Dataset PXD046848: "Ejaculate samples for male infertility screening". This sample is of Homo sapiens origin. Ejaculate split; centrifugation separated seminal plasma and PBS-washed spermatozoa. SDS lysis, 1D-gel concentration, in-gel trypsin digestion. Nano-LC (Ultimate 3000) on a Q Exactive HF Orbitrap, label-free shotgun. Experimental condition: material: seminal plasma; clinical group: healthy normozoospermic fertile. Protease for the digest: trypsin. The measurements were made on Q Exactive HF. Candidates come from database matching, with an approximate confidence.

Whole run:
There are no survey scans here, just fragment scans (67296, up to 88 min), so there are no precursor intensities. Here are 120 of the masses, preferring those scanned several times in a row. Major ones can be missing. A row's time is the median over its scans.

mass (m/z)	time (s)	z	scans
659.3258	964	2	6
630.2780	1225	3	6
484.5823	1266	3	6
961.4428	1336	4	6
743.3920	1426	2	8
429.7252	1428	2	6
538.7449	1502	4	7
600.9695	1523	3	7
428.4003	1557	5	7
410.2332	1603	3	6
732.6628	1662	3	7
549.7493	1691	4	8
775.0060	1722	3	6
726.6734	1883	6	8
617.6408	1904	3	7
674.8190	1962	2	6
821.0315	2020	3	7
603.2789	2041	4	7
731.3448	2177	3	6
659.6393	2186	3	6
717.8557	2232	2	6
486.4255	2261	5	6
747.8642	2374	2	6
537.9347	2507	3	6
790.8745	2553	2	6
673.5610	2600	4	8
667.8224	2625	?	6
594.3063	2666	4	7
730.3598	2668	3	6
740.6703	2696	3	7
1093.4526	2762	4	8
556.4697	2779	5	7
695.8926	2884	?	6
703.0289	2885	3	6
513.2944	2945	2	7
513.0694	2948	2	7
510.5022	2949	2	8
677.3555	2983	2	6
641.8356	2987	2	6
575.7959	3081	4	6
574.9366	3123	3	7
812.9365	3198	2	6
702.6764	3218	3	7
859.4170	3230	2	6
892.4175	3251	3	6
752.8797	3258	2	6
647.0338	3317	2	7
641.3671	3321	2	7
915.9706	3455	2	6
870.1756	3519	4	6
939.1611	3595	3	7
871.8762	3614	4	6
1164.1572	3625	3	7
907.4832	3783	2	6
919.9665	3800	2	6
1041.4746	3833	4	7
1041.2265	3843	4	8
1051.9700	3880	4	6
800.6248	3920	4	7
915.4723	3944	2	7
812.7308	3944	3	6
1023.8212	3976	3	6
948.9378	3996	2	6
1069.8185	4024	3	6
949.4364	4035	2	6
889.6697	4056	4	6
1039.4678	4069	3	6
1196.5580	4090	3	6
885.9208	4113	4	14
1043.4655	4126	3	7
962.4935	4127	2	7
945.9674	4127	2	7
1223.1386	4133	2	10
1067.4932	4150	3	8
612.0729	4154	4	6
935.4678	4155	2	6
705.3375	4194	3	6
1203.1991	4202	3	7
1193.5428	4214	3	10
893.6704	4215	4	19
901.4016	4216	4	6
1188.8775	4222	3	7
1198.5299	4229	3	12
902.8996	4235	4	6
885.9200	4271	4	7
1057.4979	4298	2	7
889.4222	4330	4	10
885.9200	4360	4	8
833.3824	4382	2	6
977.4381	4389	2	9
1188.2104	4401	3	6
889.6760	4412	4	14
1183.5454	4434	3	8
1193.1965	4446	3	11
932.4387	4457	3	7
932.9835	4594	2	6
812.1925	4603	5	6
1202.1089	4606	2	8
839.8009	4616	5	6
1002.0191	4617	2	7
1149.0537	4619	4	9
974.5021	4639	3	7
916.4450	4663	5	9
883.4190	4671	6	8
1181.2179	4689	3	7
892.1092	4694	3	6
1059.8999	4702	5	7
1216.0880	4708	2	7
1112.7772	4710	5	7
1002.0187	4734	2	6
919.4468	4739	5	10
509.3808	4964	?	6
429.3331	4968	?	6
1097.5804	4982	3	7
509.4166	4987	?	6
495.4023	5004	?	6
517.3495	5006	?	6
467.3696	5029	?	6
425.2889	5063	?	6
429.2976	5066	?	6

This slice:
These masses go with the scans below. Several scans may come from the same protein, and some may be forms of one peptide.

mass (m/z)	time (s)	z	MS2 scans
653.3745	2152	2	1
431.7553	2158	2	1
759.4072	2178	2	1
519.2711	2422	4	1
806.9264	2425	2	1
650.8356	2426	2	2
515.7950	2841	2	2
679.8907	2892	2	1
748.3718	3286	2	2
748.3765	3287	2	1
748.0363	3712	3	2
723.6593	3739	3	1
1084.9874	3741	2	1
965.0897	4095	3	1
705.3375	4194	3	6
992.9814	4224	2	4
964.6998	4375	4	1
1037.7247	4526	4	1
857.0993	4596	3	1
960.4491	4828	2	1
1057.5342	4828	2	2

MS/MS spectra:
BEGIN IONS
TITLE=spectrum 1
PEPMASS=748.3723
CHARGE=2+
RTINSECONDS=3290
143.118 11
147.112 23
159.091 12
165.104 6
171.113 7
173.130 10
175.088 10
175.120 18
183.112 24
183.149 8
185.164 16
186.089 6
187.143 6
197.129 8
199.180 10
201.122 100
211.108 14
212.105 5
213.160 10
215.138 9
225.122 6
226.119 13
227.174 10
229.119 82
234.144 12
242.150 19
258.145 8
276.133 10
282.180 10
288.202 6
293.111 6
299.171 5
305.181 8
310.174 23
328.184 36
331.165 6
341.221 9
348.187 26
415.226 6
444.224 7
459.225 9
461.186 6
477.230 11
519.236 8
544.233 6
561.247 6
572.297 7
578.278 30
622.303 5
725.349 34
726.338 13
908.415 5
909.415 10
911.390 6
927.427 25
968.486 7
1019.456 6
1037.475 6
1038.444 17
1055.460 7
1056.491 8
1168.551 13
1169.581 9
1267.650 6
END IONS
Plausible peptides:
1) EVVLQW[Oxidation]FTENSK (0.90)
Labelled peaks:
147.112 → y1
159.091 → imm(W)
185.164 → internal VL-28
201.122 → a2
211.108 → b2-18
213.160 → internal VL
229.119 → b2
234.144 → y2
242.150 → internal LQ
310.174 → b3-18
328.184 → b3
331.165 → y3-17
341.221 → internal VLQ
348.187 → y3
444.224 → internal LQW[Oxidation]
459.225 → y4-18
477.230 → y4
519.236 → y8-18(2+)
561.247 → y5-17
578.278 → y5
725.349 → y6
909.415 → y7-18
927.427 → y7
1037.475 → y8-18
1038.444 → y8-17
1055.460 → y8
1168.551 → y9
1267.650 → y10

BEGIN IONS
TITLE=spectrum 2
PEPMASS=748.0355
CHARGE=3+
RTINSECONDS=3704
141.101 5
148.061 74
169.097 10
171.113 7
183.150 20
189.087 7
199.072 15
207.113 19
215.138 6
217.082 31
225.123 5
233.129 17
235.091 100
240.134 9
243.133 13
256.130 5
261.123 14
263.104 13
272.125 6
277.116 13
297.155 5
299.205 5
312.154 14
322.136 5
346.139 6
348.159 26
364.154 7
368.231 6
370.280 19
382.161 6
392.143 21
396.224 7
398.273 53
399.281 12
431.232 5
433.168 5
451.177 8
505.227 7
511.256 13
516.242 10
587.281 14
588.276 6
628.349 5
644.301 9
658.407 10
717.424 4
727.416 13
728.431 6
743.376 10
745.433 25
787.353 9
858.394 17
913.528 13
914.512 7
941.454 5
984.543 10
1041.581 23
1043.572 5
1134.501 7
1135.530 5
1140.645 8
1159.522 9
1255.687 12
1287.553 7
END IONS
Plausible peptides:
1) KVAVPYSPAAGVDFELESFSE (0.99)
Labelled peaks:
141.101 → b3-18(2+)
148.061 → y1
169.097 → internal PA
171.113 → internal VA
215.138 → internal EL-28
217.082 → y2-18
225.123 → internal EL-18
233.129 → internal PY-28
235.091 → y2
240.134 → internal PAA
243.133 → internal EL
256.130 → internal SPA
261.123 → internal PY
263.104 → internal DF
272.125 → internal GVD
297.155 → internal PAAG
299.205 → b3
348.159 → internal PYS
364.154 → y3-18
370.280 → a4
382.161 → y3
396.224 → internal PAAGV
398.273 → b4
431.232 → internal AVPY
451.177 → y4-18
511.256 → internal PAAGVD
587.281 → internal PYSPAA
628.349 → b13(2+)
727.416 → b7-18
745.433 → b7
913.528 → b9
984.543 → b10
1041.581 → b11
1140.645 → b12
1255.687 → b13

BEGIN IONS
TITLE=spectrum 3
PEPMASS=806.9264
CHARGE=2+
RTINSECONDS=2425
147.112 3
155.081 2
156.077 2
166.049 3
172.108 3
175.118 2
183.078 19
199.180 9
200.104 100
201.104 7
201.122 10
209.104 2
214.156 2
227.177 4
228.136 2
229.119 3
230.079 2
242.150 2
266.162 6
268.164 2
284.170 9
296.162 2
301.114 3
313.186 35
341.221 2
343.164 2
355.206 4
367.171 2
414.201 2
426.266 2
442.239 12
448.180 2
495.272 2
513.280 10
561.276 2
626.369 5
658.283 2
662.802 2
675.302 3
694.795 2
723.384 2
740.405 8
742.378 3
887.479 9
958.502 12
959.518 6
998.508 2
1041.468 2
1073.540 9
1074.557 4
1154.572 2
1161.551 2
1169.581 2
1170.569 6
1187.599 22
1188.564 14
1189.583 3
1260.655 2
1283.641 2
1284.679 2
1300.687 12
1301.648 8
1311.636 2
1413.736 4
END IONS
Plausible peptides:
1) AQIINDAFNLASAHK (0.99)
Labelled peaks:
147.112 → y1
172.108 → a2
183.078 → b2-17
199.180 → internal II-28
200.104 → b2
209.104 → internal AH
214.156 → internal QI-28
227.177 → internal II
228.136 → internal IN
230.079 → internal ND
242.150 → internal QI
266.162 → y2-18
284.170 → y2
296.162 → b3-17
301.114 → internal NDA
313.186 → b3
341.221 → internal IIN
355.206 → y3
367.171 → internal ASAH
426.266 → b4
442.239 → y4
448.180 → internal NDAF
495.272 → y5-18
513.280 → y5
626.369 → y6
723.384 → y7-17
740.405 → y7
887.479 → y8
958.502 → y9
1073.540 → y10
1154.572 → b11-17
1169.581 → y11-18
1170.569 → y11-17
1187.599 → y11
1283.641 → y12-17
1300.687 → y12
1413.736 → y13

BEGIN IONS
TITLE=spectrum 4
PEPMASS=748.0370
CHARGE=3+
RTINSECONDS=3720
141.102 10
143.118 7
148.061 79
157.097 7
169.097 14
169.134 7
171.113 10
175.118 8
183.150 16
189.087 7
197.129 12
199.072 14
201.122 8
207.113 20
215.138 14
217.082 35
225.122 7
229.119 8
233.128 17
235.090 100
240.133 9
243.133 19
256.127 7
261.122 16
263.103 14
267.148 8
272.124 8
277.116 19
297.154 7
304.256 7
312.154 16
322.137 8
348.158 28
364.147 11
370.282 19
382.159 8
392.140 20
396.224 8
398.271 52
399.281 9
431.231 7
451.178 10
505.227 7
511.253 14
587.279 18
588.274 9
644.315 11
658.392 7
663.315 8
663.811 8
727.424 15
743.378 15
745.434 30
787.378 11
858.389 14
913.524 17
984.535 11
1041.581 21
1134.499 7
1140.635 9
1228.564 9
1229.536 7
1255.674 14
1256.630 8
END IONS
Same precursor as scan 2 and at about the same time. Recurring here: scan 2's b9, b10, b11, b12, b13, y1, y2 and y3.
Plausible peptides:
1) KVAVPYSPAAGVDFELESFSE (0.99)
Labelled peaks:
141.102 → b3-18(2+)
143.118 → internal VA-28
148.061 → y1
157.097 → internal GV
169.097 → internal PA
169.134 → internal VP-28
171.113 → internal VA
197.129 → internal VP
215.138 → internal EL-28
217.082 → y2-18
225.122 → internal EL-18
233.128 → internal PY-28
235.090 → y2
240.133 → internal PAA
243.133 → internal EL
256.127 → internal SPA
261.122 → internal PY
263.103 → internal DF
272.124 → internal GVD
277.116 → internal FE
297.154 → internal PAAG
348.158 → internal PYS
364.147 → y3-18
370.282 → a4
382.159 → y3
396.224 → internal PAAGV
398.271 → b4
431.231 → internal AVPY
451.178 → y4-18
505.227 → internal DFEL
511.253 → internal PAAGVD
587.279 → internal PYSPAA
658.392 → b6
727.424 → b7-18
745.434 → b7
913.524 → b9
984.535 → b10
1041.581 → b11
1140.635 → b12
1255.674 → b13

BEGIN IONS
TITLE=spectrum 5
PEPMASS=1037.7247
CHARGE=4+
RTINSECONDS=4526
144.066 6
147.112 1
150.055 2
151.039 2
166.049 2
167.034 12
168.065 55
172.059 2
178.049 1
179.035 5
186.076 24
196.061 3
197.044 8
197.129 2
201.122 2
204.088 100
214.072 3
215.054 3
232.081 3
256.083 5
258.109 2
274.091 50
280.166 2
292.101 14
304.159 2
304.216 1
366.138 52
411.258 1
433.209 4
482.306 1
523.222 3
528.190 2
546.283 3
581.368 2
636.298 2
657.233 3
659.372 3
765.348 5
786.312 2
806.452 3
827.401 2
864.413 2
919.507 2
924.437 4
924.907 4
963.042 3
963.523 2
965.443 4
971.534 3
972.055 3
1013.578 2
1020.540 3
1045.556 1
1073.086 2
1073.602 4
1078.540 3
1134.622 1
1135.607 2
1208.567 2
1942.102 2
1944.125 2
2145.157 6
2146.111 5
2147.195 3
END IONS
Plausible peptides:
1) VPVTLALN[Glycan:HexNAc4Hex5NeuAc2]NTLFLIEER selected as M+1 (0.90)
Labelled peaks:
144.066 → HexNAc fragment
168.065 → HexNAc-2H2O
186.076 → HexNAc-H2O
197.129 → b2
201.122 → internal VT
204.088 → HexNAc
274.091 → NeuAc-H2O
292.101 → NeuAc
304.159 → y2
366.138 → HexHexNAc
411.258 → internal PVTL
433.209 → y3
528.190 → Hex2HexNAc
546.283 → y4
581.368 → b6
657.233 → HexHexNAcNeuAc
659.372 → y5
806.452 → y6
919.507 → y7
1073.086 → Y1(2+)
1134.622 → y9
1942.102 → Y0
2145.157 → Y1

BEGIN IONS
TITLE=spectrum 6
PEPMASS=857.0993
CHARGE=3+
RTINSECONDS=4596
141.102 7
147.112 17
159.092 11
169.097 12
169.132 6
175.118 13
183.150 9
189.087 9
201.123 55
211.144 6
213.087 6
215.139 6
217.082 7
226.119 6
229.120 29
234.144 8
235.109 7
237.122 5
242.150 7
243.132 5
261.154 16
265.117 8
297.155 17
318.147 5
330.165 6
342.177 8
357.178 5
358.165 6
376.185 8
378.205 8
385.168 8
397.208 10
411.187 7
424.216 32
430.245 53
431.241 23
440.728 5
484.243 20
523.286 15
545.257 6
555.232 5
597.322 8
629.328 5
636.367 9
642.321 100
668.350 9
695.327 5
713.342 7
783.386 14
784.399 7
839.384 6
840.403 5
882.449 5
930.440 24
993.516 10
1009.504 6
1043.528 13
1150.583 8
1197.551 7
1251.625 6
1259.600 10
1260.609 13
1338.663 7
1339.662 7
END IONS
Plausible peptides:
1) STPASEINTPAQISELFDAISYSK (0.99)
Labelled peaks:
147.112 → y1
189.087 → b2
234.144 → y2
357.178 → b4
397.208 → y3
484.243 → y4
555.232 → b6-18
597.322 → y5
668.350 → y6
783.386 → y7
930.440 → y8
1043.528 → y9
1259.600 → y11
1260.609 → y11 M+1

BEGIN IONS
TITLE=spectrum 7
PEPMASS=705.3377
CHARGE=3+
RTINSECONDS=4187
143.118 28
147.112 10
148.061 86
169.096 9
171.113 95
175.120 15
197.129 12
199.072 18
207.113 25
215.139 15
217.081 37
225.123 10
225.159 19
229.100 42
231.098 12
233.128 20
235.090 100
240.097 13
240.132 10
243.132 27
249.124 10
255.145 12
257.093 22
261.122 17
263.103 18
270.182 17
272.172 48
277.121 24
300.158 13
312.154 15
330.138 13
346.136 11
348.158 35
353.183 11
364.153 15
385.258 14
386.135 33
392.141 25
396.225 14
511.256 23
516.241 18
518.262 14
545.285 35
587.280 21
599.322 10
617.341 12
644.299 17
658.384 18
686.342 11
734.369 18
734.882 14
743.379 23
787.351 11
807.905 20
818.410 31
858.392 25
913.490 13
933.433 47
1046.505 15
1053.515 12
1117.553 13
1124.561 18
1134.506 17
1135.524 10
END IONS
Compared with scan 2, the neutral mass is about 128.09 Da lighter. Recurring here: that scan's y1 and y2. Shifted by that mass: that scan's b3 to 171.113 (b2 here), b4 to 270.182 (b3 here), b7 to 617.341 (b6 here), b11 to 913.490 (b10 here).
Plausible peptides:
1) VAVPYSPAAGVDFELESFSE (0.90)
Labelled peaks:
143.118 → a2
148.061 → y1
171.113 → b2
217.081 → y2-18
235.090 → y2
270.182 → b3
348.158 → internal PYS
364.153 → y3-18
396.225 → internal PAAGV
511.256 → internal PAAGVD
599.322 → b6-18
617.341 → b6
913.490 → b10

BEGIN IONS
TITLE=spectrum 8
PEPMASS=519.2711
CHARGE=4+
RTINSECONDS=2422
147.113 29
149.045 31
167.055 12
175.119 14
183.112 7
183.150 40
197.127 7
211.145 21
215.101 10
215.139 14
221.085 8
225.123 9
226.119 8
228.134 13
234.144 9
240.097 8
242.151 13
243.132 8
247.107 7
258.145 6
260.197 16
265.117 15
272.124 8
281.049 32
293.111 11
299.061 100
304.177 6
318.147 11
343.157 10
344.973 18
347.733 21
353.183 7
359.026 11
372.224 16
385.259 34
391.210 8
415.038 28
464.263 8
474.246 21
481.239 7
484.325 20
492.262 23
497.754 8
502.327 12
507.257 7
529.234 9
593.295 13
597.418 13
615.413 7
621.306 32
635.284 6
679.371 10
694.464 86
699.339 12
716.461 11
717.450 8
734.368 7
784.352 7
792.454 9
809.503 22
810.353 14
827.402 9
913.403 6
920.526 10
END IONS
Plausible peptides:
1) RFSTEYELQQLEQFKK (0.99)
Labelled peaks:
147.113 → y1
304.177 → b2
391.210 → b3
464.263 → a4
474.246 → b4-18
492.262 → b4
621.306 → b5
679.371 → y5
784.352 → b6
792.454 → y6
913.403 → b7
920.526 → y7

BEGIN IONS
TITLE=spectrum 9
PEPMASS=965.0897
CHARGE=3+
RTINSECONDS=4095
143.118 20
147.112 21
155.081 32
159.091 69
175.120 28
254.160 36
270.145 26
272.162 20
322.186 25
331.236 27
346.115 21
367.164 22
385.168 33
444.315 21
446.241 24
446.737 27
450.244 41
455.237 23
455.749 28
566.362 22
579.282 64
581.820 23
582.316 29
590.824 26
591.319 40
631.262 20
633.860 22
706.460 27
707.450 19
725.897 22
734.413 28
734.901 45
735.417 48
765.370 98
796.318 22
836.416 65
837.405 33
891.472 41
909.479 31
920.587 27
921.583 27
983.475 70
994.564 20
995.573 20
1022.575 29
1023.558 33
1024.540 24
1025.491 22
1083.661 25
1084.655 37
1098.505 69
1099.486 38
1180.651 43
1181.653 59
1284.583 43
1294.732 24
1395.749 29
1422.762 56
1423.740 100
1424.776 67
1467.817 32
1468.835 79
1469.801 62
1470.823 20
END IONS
Plausible peptides:
1) STVYC[Carbamidomethyl]NAIAQGGEEEWDFAWEQFR (0.90)
Labelled peaks:
159.091 → imm(W)
175.120 → y1
270.145 → b3-18
322.186 → y2
450.244 → y3
579.282 → y4
765.370 → y5
796.318 → b7
836.416 → y6
983.475 → y7
1098.505 → y8
1284.583 → y9

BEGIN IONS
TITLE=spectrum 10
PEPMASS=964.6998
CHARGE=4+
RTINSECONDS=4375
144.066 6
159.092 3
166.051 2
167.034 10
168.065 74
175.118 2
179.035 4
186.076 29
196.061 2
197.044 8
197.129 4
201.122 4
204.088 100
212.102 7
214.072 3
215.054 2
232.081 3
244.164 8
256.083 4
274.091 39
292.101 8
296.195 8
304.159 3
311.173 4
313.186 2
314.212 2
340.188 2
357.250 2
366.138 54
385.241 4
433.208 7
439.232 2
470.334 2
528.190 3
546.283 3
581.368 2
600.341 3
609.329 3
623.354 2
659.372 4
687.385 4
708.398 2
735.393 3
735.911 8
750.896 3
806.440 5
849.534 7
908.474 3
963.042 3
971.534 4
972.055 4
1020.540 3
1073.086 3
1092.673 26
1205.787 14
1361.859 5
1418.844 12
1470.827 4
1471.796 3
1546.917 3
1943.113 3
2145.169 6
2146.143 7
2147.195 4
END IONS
Plausible peptides: no peptide assigned

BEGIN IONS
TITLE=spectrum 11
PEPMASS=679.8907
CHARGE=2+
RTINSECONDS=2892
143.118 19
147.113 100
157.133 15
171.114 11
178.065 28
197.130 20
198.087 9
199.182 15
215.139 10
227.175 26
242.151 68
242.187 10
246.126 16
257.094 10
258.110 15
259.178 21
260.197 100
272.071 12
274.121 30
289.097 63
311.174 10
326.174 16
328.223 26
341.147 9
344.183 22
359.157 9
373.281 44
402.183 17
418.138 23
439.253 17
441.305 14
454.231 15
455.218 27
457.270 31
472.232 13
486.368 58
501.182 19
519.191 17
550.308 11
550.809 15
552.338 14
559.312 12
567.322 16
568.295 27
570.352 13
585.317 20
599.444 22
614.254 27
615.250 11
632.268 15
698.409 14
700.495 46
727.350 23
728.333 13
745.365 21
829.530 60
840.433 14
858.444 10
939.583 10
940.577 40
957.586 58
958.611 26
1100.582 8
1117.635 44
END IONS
Plausible peptides:
1) GALC[Carbamidomethyl]QETILIIK (0.99)
Labelled peaks:
147.113 → y1
197.130 → internal TI-18
199.182 → internal IL-28
215.139 → internal TI
227.175 → internal IL
242.151 → b3
242.187 → y2-18
246.126 → internal LC[Carbamidomethyl]-28
258.110 → internal QE
260.197 → y2
274.121 → internal LC[Carbamidomethyl]
289.097 → internal C[Carbamidomethyl]Q
326.174 → internal ETI-18
328.223 → internal TIL
341.147 → internal QET-18
344.183 → internal ETI
359.157 → internal QET
373.281 → y3
402.183 → b4
418.138 → internal C[Carbamidomethyl]QE
441.305 → internal TILI
486.368 → y4
550.308 → y9-18(2+)
550.809 → y9-17(2+)
559.312 → y9(2+)
599.444 → y5
700.495 → y6
829.530 → y7
939.583 → y8-18
940.577 → y8-17
957.586 → y8
1100.582 → y9-17
1117.635 → y9

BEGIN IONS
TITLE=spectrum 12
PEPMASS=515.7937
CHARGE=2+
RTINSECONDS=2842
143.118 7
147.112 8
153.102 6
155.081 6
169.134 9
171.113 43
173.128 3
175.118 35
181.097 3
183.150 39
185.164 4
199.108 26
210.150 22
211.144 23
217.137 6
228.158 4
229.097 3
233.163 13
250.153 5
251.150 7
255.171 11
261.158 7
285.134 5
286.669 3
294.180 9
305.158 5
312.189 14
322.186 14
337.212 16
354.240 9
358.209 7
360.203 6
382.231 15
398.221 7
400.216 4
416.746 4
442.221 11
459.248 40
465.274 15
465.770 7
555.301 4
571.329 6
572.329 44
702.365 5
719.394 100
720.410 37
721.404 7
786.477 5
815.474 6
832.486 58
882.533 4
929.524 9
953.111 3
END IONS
Plausible peptides:
1) TPLFIHFR (0.99)
Labelled peaks:
171.113 → a2
175.118 → y1
181.097 → b2-18
183.150 → internal PL-28
199.108 → b2
211.144 → internal PL
251.150 → internal IH
261.158 → internal LF
285.134 → internal HF
286.669 → y4(2+)
294.180 → b3-18
305.158 → y2-17
312.189 → b3
322.186 → y2
360.203 → y5(2+)
398.221 → internal FIH
416.746 → y6(2+)
442.221 → y3-17
459.248 → y3
465.274 → y7(2+)
555.301 → y4-17
572.329 → y4
702.365 → y5-17
719.394 → y5
832.486 → y6
929.524 → y7

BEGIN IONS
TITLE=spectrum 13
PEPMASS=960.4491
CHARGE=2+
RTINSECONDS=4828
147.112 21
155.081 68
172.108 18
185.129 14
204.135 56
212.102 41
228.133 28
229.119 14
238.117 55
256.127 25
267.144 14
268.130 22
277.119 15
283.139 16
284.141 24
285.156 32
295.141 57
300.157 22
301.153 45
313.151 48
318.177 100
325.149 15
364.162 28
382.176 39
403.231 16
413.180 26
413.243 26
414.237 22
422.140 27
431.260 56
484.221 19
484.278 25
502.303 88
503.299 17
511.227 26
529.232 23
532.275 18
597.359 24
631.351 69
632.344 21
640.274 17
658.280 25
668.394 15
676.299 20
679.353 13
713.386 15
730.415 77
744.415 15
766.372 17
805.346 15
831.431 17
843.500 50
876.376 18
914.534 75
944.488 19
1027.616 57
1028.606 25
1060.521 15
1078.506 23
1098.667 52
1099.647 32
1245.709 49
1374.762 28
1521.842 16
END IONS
Plausible peptides:
1) [Gln->pyro-Glu]-QYM[Oxidation]PWEAALSSLSYFK (0.60)
Labelled peaks:
147.112 → y1
422.140 → b3
831.431 → y7
Apparently also in the isolation window: GPGTSFEFALAIVEALNGK (2+), giving b2 155.081, y2 204.135, b3 212.102, b4 313.151, y3 318.177, y4 431.260, y7 730.415, y9 914.534, y10 1027.616, y13 1374.762

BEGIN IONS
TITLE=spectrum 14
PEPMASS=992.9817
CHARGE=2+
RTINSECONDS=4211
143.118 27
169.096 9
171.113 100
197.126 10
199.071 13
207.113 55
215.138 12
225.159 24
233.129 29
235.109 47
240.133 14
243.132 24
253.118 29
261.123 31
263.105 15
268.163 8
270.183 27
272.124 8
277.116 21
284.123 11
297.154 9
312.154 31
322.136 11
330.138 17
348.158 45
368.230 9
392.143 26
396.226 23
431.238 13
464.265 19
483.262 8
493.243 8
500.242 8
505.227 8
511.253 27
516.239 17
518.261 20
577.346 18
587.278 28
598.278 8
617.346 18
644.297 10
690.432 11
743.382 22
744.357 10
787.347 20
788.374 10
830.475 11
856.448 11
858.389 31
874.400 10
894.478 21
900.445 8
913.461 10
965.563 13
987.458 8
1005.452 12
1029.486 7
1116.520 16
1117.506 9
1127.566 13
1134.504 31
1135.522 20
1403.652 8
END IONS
Plausible peptides:
1) VAVPYSPAAGVDFELESFS (0.70)
Labelled peaks:
143.118 → a2
171.113 → b2
235.109 → y2-18
240.133 → internal PAA
253.118 → y2
268.163 → internal AVP
270.183 → b3
272.124 → internal GVD
297.154 → internal PAAG
322.136 → y3-18
348.158 → internal PYS
392.143 → internal DFE
396.226 → internal PAAGV
505.227 → internal DFEL
511.253 → internal PAAGVD
587.278 → internal PYSPAA
856.448 → b9
858.389 → y7
913.461 → b10
1127.566 → b12

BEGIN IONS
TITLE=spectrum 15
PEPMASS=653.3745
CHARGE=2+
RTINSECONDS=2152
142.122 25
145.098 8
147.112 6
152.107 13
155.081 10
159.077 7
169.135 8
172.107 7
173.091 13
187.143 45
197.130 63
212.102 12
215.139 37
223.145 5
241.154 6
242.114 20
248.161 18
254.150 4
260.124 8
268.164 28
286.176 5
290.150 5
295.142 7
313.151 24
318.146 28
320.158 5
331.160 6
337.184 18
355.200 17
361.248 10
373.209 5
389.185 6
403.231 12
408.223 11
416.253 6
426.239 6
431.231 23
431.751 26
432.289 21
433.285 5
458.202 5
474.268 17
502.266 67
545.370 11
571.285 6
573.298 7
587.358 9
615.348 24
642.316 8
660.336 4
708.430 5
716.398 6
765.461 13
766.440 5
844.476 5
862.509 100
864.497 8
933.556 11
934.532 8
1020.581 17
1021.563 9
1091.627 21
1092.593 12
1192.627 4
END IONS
Plausible peptides:
1) LTASAPGYLAITK (0.99)
Labelled peaks:
147.112 → y1
155.081 → internal PG
159.077 → internal AS
187.143 → a2
197.130 → b2-18
215.139 → b2
242.114 → internal TAS-18
248.161 → y2
260.124 → internal TAS
268.164 → b3-18
286.176 → b3
313.151 → internal SAPG
318.146 → internal PGY
355.200 → b4-18
361.248 → y3
373.209 → b4
389.185 → internal APGY
426.239 → b5-18
431.231 → internal PGYL
431.751 → y8(2+)
432.289 → y4
502.266 → internal PGYLA
545.370 → y5
708.430 → y6
765.461 → y7
844.476 → y8-18
862.509 → y8
933.556 → y9
1020.581 → y10
1091.627 → y11

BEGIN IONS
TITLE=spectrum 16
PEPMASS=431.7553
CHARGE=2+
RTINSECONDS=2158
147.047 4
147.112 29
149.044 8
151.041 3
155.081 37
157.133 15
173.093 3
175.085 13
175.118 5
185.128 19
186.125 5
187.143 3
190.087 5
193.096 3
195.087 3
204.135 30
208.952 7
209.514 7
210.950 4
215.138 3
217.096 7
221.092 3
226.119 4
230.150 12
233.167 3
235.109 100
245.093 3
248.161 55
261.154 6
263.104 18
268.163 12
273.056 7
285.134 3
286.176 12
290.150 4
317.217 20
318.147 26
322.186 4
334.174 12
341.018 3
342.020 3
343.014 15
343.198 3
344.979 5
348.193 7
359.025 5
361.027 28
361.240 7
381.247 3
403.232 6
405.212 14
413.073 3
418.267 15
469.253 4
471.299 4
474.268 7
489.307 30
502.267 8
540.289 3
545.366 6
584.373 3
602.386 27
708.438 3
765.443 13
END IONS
Relative to scan 15, this peptide measures about 443.24 Da lighter. Recurring here: scan 15's y1, y2, y3, y5, y6 and y7.
Plausible peptides:
1) PGYLAITK (0.98)
Labelled peaks:
147.112 → y1
155.081 → b2
230.150 → y2-18
248.161 → y2
286.176 → internal AIT
290.150 → a3
318.147 → b3
334.174 → internal GYL
348.193 → internal YLA
361.240 → y3
405.212 → internal GYLA
502.267 → b5
545.366 → y5
708.438 → y6
765.443 → y7

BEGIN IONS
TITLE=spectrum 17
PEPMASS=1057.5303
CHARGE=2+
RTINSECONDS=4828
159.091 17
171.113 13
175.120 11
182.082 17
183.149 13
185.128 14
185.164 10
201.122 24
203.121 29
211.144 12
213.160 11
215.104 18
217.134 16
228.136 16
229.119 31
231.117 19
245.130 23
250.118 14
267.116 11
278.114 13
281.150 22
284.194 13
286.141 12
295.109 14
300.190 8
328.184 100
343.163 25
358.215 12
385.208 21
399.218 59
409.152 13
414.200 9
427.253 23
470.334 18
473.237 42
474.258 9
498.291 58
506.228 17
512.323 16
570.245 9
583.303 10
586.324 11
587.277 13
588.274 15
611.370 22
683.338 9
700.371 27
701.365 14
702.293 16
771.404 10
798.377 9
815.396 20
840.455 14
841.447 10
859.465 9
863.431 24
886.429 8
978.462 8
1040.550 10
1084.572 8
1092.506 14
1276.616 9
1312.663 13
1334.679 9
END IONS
Plausible peptides:
1) VDIVAINDPFIDLNYMVY (0.99)
Labelled peaks:
182.082 → y1
215.104 → b2
281.150 → y2
300.190 → a3
328.184 → b3
343.163 → internal IND
358.215 → internal PFI
409.152 → internal NYM
414.200 → internal AIND
427.253 → b4
473.237 → internal DPFI
498.291 → b5
506.228 → internal DLNY
586.324 → internal PFIDL
611.370 → b6
700.371 → internal PFIDLN
840.455 → b8
1084.572 → b10
1312.663 → b12

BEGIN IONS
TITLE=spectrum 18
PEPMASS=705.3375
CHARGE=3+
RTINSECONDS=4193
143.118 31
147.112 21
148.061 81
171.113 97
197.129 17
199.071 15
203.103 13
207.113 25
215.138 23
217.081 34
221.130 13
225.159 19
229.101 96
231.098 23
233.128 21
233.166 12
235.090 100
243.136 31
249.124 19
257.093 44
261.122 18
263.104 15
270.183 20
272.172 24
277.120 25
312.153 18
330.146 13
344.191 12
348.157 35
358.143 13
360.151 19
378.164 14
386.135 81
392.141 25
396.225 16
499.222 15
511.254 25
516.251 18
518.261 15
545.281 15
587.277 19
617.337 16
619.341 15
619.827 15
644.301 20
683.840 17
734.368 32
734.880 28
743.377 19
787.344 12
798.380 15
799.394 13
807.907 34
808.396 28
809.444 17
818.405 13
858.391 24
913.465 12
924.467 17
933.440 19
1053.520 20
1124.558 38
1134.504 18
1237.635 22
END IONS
Same precursor as scan 7 and at about the same time. The peaks in common include that scan's b2, b3, b6, y1 and y2.
Plausible peptides:
1) VAVPYSPAAGVDFELESFSE (0.80)
Labelled peaks:
143.118 → a2
148.061 → y1
171.113 → b2
217.081 → y2-18
235.090 → y2
270.183 → b3
330.146 → internal PYS-18
348.157 → internal PYS
396.225 → internal PAAGV
511.254 → internal PAAGVD
516.251 → internal PYSPA
617.337 → b6
913.465 → b10

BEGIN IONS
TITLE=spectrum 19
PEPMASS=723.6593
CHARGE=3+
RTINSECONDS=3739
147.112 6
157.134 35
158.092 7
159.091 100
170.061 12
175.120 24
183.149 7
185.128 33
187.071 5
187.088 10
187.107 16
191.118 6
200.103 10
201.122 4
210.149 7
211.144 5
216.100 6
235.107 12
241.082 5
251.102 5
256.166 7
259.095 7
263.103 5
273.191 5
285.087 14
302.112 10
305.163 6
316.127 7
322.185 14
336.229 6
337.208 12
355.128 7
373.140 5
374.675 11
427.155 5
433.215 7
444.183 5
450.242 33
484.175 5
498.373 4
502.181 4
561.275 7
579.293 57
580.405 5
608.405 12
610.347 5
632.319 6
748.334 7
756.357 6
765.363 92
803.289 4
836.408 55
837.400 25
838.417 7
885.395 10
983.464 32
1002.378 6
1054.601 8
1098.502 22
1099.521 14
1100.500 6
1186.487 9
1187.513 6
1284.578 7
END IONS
Compared with scan 9, this peptide measures about 724.29 Da lighter. Shared peaks include that scan's y2, y3, y4, y5, y6, y7, y8 and y9.
Plausible peptides:
1) AIAQGGEEEWDFAWEQFR (0.99)
Labelled peaks:
157.134 → a2
158.092 → y1-17
159.091 → imm(W)
175.120 → y1
185.128 → b2
187.071 → internal GE
200.103 → internal AQ
235.107 → internal DF-28
256.166 → b3
263.103 → internal DF
302.112 → internal WD
305.163 → y2-17
316.127 → internal EW
322.185 → y2
374.675 → y5-17(2+)
433.215 → y3-17
450.242 → y3
561.275 → y4-18
579.293 → y4
748.334 → y5-17
756.357 → b8
765.363 → y5
836.408 → y6
885.395 → b9
983.464 → y7
1098.502 → y8
1186.487 → b11
1284.578 → y9

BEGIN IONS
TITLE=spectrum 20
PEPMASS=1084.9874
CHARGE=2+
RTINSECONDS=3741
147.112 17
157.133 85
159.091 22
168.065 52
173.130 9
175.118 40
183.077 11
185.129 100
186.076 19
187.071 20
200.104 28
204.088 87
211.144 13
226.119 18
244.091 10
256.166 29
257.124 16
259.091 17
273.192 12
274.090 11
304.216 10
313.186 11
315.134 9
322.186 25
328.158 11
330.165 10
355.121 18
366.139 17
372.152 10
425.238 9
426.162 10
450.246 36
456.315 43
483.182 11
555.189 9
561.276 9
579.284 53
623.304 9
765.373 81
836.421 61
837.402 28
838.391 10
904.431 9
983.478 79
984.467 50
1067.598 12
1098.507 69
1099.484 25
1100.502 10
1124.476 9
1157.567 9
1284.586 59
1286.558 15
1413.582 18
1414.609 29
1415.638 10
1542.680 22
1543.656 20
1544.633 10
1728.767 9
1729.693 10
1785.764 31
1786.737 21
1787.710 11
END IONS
The same neutral mass as scan 19, at another charge and at about the same time. Shared peaks include that scan's y2, y3, y4, y5, y6, y7, y8 and y9.
Plausible peptides:
1) AIAQGGEEEWDFAWEQFR (0.99)
Labelled peaks:
157.133 → a2
159.091 → imm(W)
175.118 → y1
185.129 → b2
187.071 → internal GE
200.104 → internal AQ
256.166 → b3
257.124 → internal AQG
259.091 → internal EE
313.186 → internal IAQ
322.186 → y2
372.152 → internal QGGE
450.246 → y3
561.276 → y4-18
579.284 → y4
765.373 → y5
836.421 → y6
983.478 → y7
1098.507 → y8
1284.586 → y9
1542.680 → y11
1785.764 → y14

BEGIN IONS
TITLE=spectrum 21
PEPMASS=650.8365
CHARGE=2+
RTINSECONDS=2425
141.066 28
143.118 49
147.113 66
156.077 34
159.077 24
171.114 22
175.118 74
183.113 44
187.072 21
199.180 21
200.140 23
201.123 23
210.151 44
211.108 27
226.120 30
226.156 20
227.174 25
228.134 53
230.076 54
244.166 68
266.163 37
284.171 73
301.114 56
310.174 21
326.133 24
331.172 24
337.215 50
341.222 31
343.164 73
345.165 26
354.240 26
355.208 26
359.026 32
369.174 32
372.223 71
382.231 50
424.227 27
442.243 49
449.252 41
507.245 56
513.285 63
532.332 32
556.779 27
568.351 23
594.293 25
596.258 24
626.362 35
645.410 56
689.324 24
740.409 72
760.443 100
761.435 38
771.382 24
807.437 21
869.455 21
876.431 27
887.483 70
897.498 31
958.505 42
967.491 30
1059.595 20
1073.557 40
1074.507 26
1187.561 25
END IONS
Relative to scan 3, the neutral mass is about 312.18 Da lighter. The peaks in common include scan 3's y3, y4, y5, y6, y7, y8, y9 and y10.
Plausible peptides:
1) INDAFNLASAHK (0.99)
Labelled peaks:
147.113 → y1
200.140 → a2
211.108 → b2-17
228.134 → b2
266.163 → y2-18
284.171 → y2
301.114 → internal NDA
326.133 → b3-17
343.164 → b3
355.208 → y3
424.227 → y4-18
442.243 → y4
513.285 → y5
594.293 → y11(2+)
626.362 → y6
740.409 → y7
771.382 → b7-17
869.455 → y8-18
887.483 → y8
958.505 → y9
1073.557 → y10
1187.561 → y11

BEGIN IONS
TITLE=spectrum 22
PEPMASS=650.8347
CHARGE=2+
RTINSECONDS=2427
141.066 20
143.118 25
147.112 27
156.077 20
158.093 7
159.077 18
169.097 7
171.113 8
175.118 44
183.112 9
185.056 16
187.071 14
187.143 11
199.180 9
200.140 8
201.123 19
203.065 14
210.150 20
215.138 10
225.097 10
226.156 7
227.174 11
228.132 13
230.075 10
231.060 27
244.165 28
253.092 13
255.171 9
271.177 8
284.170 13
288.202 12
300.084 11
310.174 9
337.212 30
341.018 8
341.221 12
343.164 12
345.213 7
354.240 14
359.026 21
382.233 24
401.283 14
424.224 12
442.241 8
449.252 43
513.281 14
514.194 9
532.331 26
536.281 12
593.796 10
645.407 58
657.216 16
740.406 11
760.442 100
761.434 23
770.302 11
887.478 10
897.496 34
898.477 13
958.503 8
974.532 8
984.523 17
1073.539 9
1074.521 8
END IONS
The same precursor as scan 21 and at about the same time. The peaks in common include that scan's y1, y2, y4, y5, y7, y8, y9 and y10.
Plausible peptides:
1) INDAFNLASAHK (0.90)
Labelled peaks:
147.112 → y1
200.140 → a2
228.132 → b2
284.170 → y2
343.164 → b3
424.224 → y4-18
442.241 → y4
513.281 → y5
740.406 → y7
887.478 → y8
958.503 → y9
1073.539 → y10

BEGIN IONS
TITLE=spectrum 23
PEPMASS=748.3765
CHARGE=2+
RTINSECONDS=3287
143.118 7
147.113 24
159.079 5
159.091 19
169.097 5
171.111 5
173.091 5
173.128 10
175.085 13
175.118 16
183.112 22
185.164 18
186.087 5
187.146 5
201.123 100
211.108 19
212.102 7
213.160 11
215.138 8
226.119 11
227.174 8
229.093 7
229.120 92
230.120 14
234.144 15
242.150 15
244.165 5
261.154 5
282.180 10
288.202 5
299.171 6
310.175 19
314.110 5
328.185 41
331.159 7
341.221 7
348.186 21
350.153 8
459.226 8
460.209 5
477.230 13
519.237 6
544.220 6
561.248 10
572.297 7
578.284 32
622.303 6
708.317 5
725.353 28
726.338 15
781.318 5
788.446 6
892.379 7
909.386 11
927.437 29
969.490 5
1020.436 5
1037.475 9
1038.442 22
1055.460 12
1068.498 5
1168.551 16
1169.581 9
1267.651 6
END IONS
Same precursor as scan 1 and at about the same time. Shared peaks include scan 1's y3, y4, y5, y6, y7, y8, y9 and y10.
Plausible peptides:
1) EVVLQW[Oxidation]FTENSK (0.90)
Labelled peaks:
147.113 → y1
159.091 → imm(W)
185.164 → internal VL-28
201.123 → a2
211.108 → b2-18
213.160 → internal VL
229.120 → b2
234.144 → y2
242.150 → internal LQ
310.175 → b3-18
328.185 → b3
331.159 → y3-17
341.221 → internal VLQ
348.186 → y3
459.226 → y4-18
460.209 → y4-17
477.230 → y4
519.237 → y8-18(2+)
561.248 → y5-17
578.284 → y5
708.317 → y6-17
725.353 → y6
927.437 → y7
1037.475 → y8-18
1038.442 → y8-17
1055.460 → y8
1168.551 → y9
1267.651 → y10

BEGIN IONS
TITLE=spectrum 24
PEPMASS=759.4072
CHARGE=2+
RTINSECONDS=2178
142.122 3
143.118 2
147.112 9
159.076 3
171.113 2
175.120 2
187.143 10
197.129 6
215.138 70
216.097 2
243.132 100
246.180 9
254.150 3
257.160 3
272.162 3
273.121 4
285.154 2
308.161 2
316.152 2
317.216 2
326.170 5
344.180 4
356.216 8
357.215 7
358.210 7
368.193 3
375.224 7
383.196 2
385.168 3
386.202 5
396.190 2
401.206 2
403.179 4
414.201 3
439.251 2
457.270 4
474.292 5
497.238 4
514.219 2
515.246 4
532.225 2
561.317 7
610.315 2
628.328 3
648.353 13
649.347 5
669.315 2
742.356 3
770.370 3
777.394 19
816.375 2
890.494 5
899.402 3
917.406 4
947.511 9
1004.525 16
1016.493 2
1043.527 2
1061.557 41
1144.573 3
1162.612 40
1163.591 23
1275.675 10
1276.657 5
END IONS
Plausible peptides:
1) LEITGGGIESSVEVK (0.99)
Labelled peaks:
143.118 → internal GI-28
147.112 → y1
159.076 → internal TG
171.113 → internal GI
215.138 → a2
216.097 → internal TGG
243.132 → b2
246.180 → y2
254.150 → internal ITG-18
272.162 → internal ITG
273.121 → internal TGGG
285.154 → internal GGGI
316.152 → internal SVE
326.170 → internal EIT-18
344.180 → internal EIT
356.216 → b3
357.215 → y3-18
375.224 → y3
403.179 → internal ESSV
439.251 → b4-18
457.270 → b4
474.292 → y4
561.317 → y5
610.315 → b7-18
628.328 → b7
648.353 → y6
777.394 → y7
890.494 → y8
947.511 → y9
1004.525 → y10
1043.527 → y11-18
1061.557 → y11
1144.573 → y12-18
1162.612 → y12
1275.675 → y13

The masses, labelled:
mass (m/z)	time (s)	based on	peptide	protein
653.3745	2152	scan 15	LTASAPGYLAITK	CPE
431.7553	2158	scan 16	PGYLAITK	CPE
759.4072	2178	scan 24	LEITGGGIESSVEVK	TEX101
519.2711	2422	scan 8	RFSTEYELQQLEQFKK	ANPEP
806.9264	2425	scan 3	AQIINDAFNLASAHK	ANPEP
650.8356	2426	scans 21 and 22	INDAFNLASAHK	ANPEP
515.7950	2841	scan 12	TPLFIHFR	ANPEP
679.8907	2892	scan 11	GALC[Carbamidomethyl]QETILIIK	TEX101
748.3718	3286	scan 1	EVVLQW[Oxidation]FTENSK	ANPEP
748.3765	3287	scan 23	EVVLQW[Oxidation]FTENSK	ANPEP
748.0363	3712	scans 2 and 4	KVAVPYSPAAGVDFELESFSE	CPE
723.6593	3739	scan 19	AIAQGGEEEWDFAWEQFR	ANPEP
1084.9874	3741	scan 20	AIAQGGEEEWDFAWEQFR	ANPEP
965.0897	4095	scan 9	STVYC[Carbamidomethyl]NAIAQGGEEEWDFAWEQFR	ANPEP
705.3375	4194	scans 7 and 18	VAVPYSPAAGVDFELESFSE	CPE
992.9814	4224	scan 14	VAVPYSPAAGVDFELESFS (uncertain)	CPE, if the peptide is right
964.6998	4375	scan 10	unlabelled	-
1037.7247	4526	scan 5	VPVTLALN[Glycan:HexNAc4Hex5NeuAc2]NTLFLIEER selected as M+1	ANPEP
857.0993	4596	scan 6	STPASEINTPAQISELFDAISYSK	ANPEP
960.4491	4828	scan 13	[Gln->pyro-Glu]-QYM[Oxidation]PWEAALSSLSYFK (uncertain)	ANPEP, if the peptide is right
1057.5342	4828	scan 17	VDIVAINDPFIDLNYMVY	GAPDH

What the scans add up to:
- Scans 1, 3, 5, 6, 8, 9, 12, 19, 20, 21, 22 and 23: 9 peptides of Aminopeptidase N (ANPEP, P15144). These scans cover residues 456-479, 659-690, 727-734, 794-817, 908-923 and 956-967 of its 967 residues. Scan 13 may belong here too.
- Scans 2, 4, 7, 15 and 16: 4 peptides of Carboxypeptidase E (CPE, P16870). These scans cover residues 421-454 of its 476 residues. Scans 14 and 18 may belong here too.
- Scans 11 and 24: 2 peptides of Testis-expressed protein 101 (TEX101, Q9BY14). These scans cover residues 57-68 and 169-183 of its 249 residues.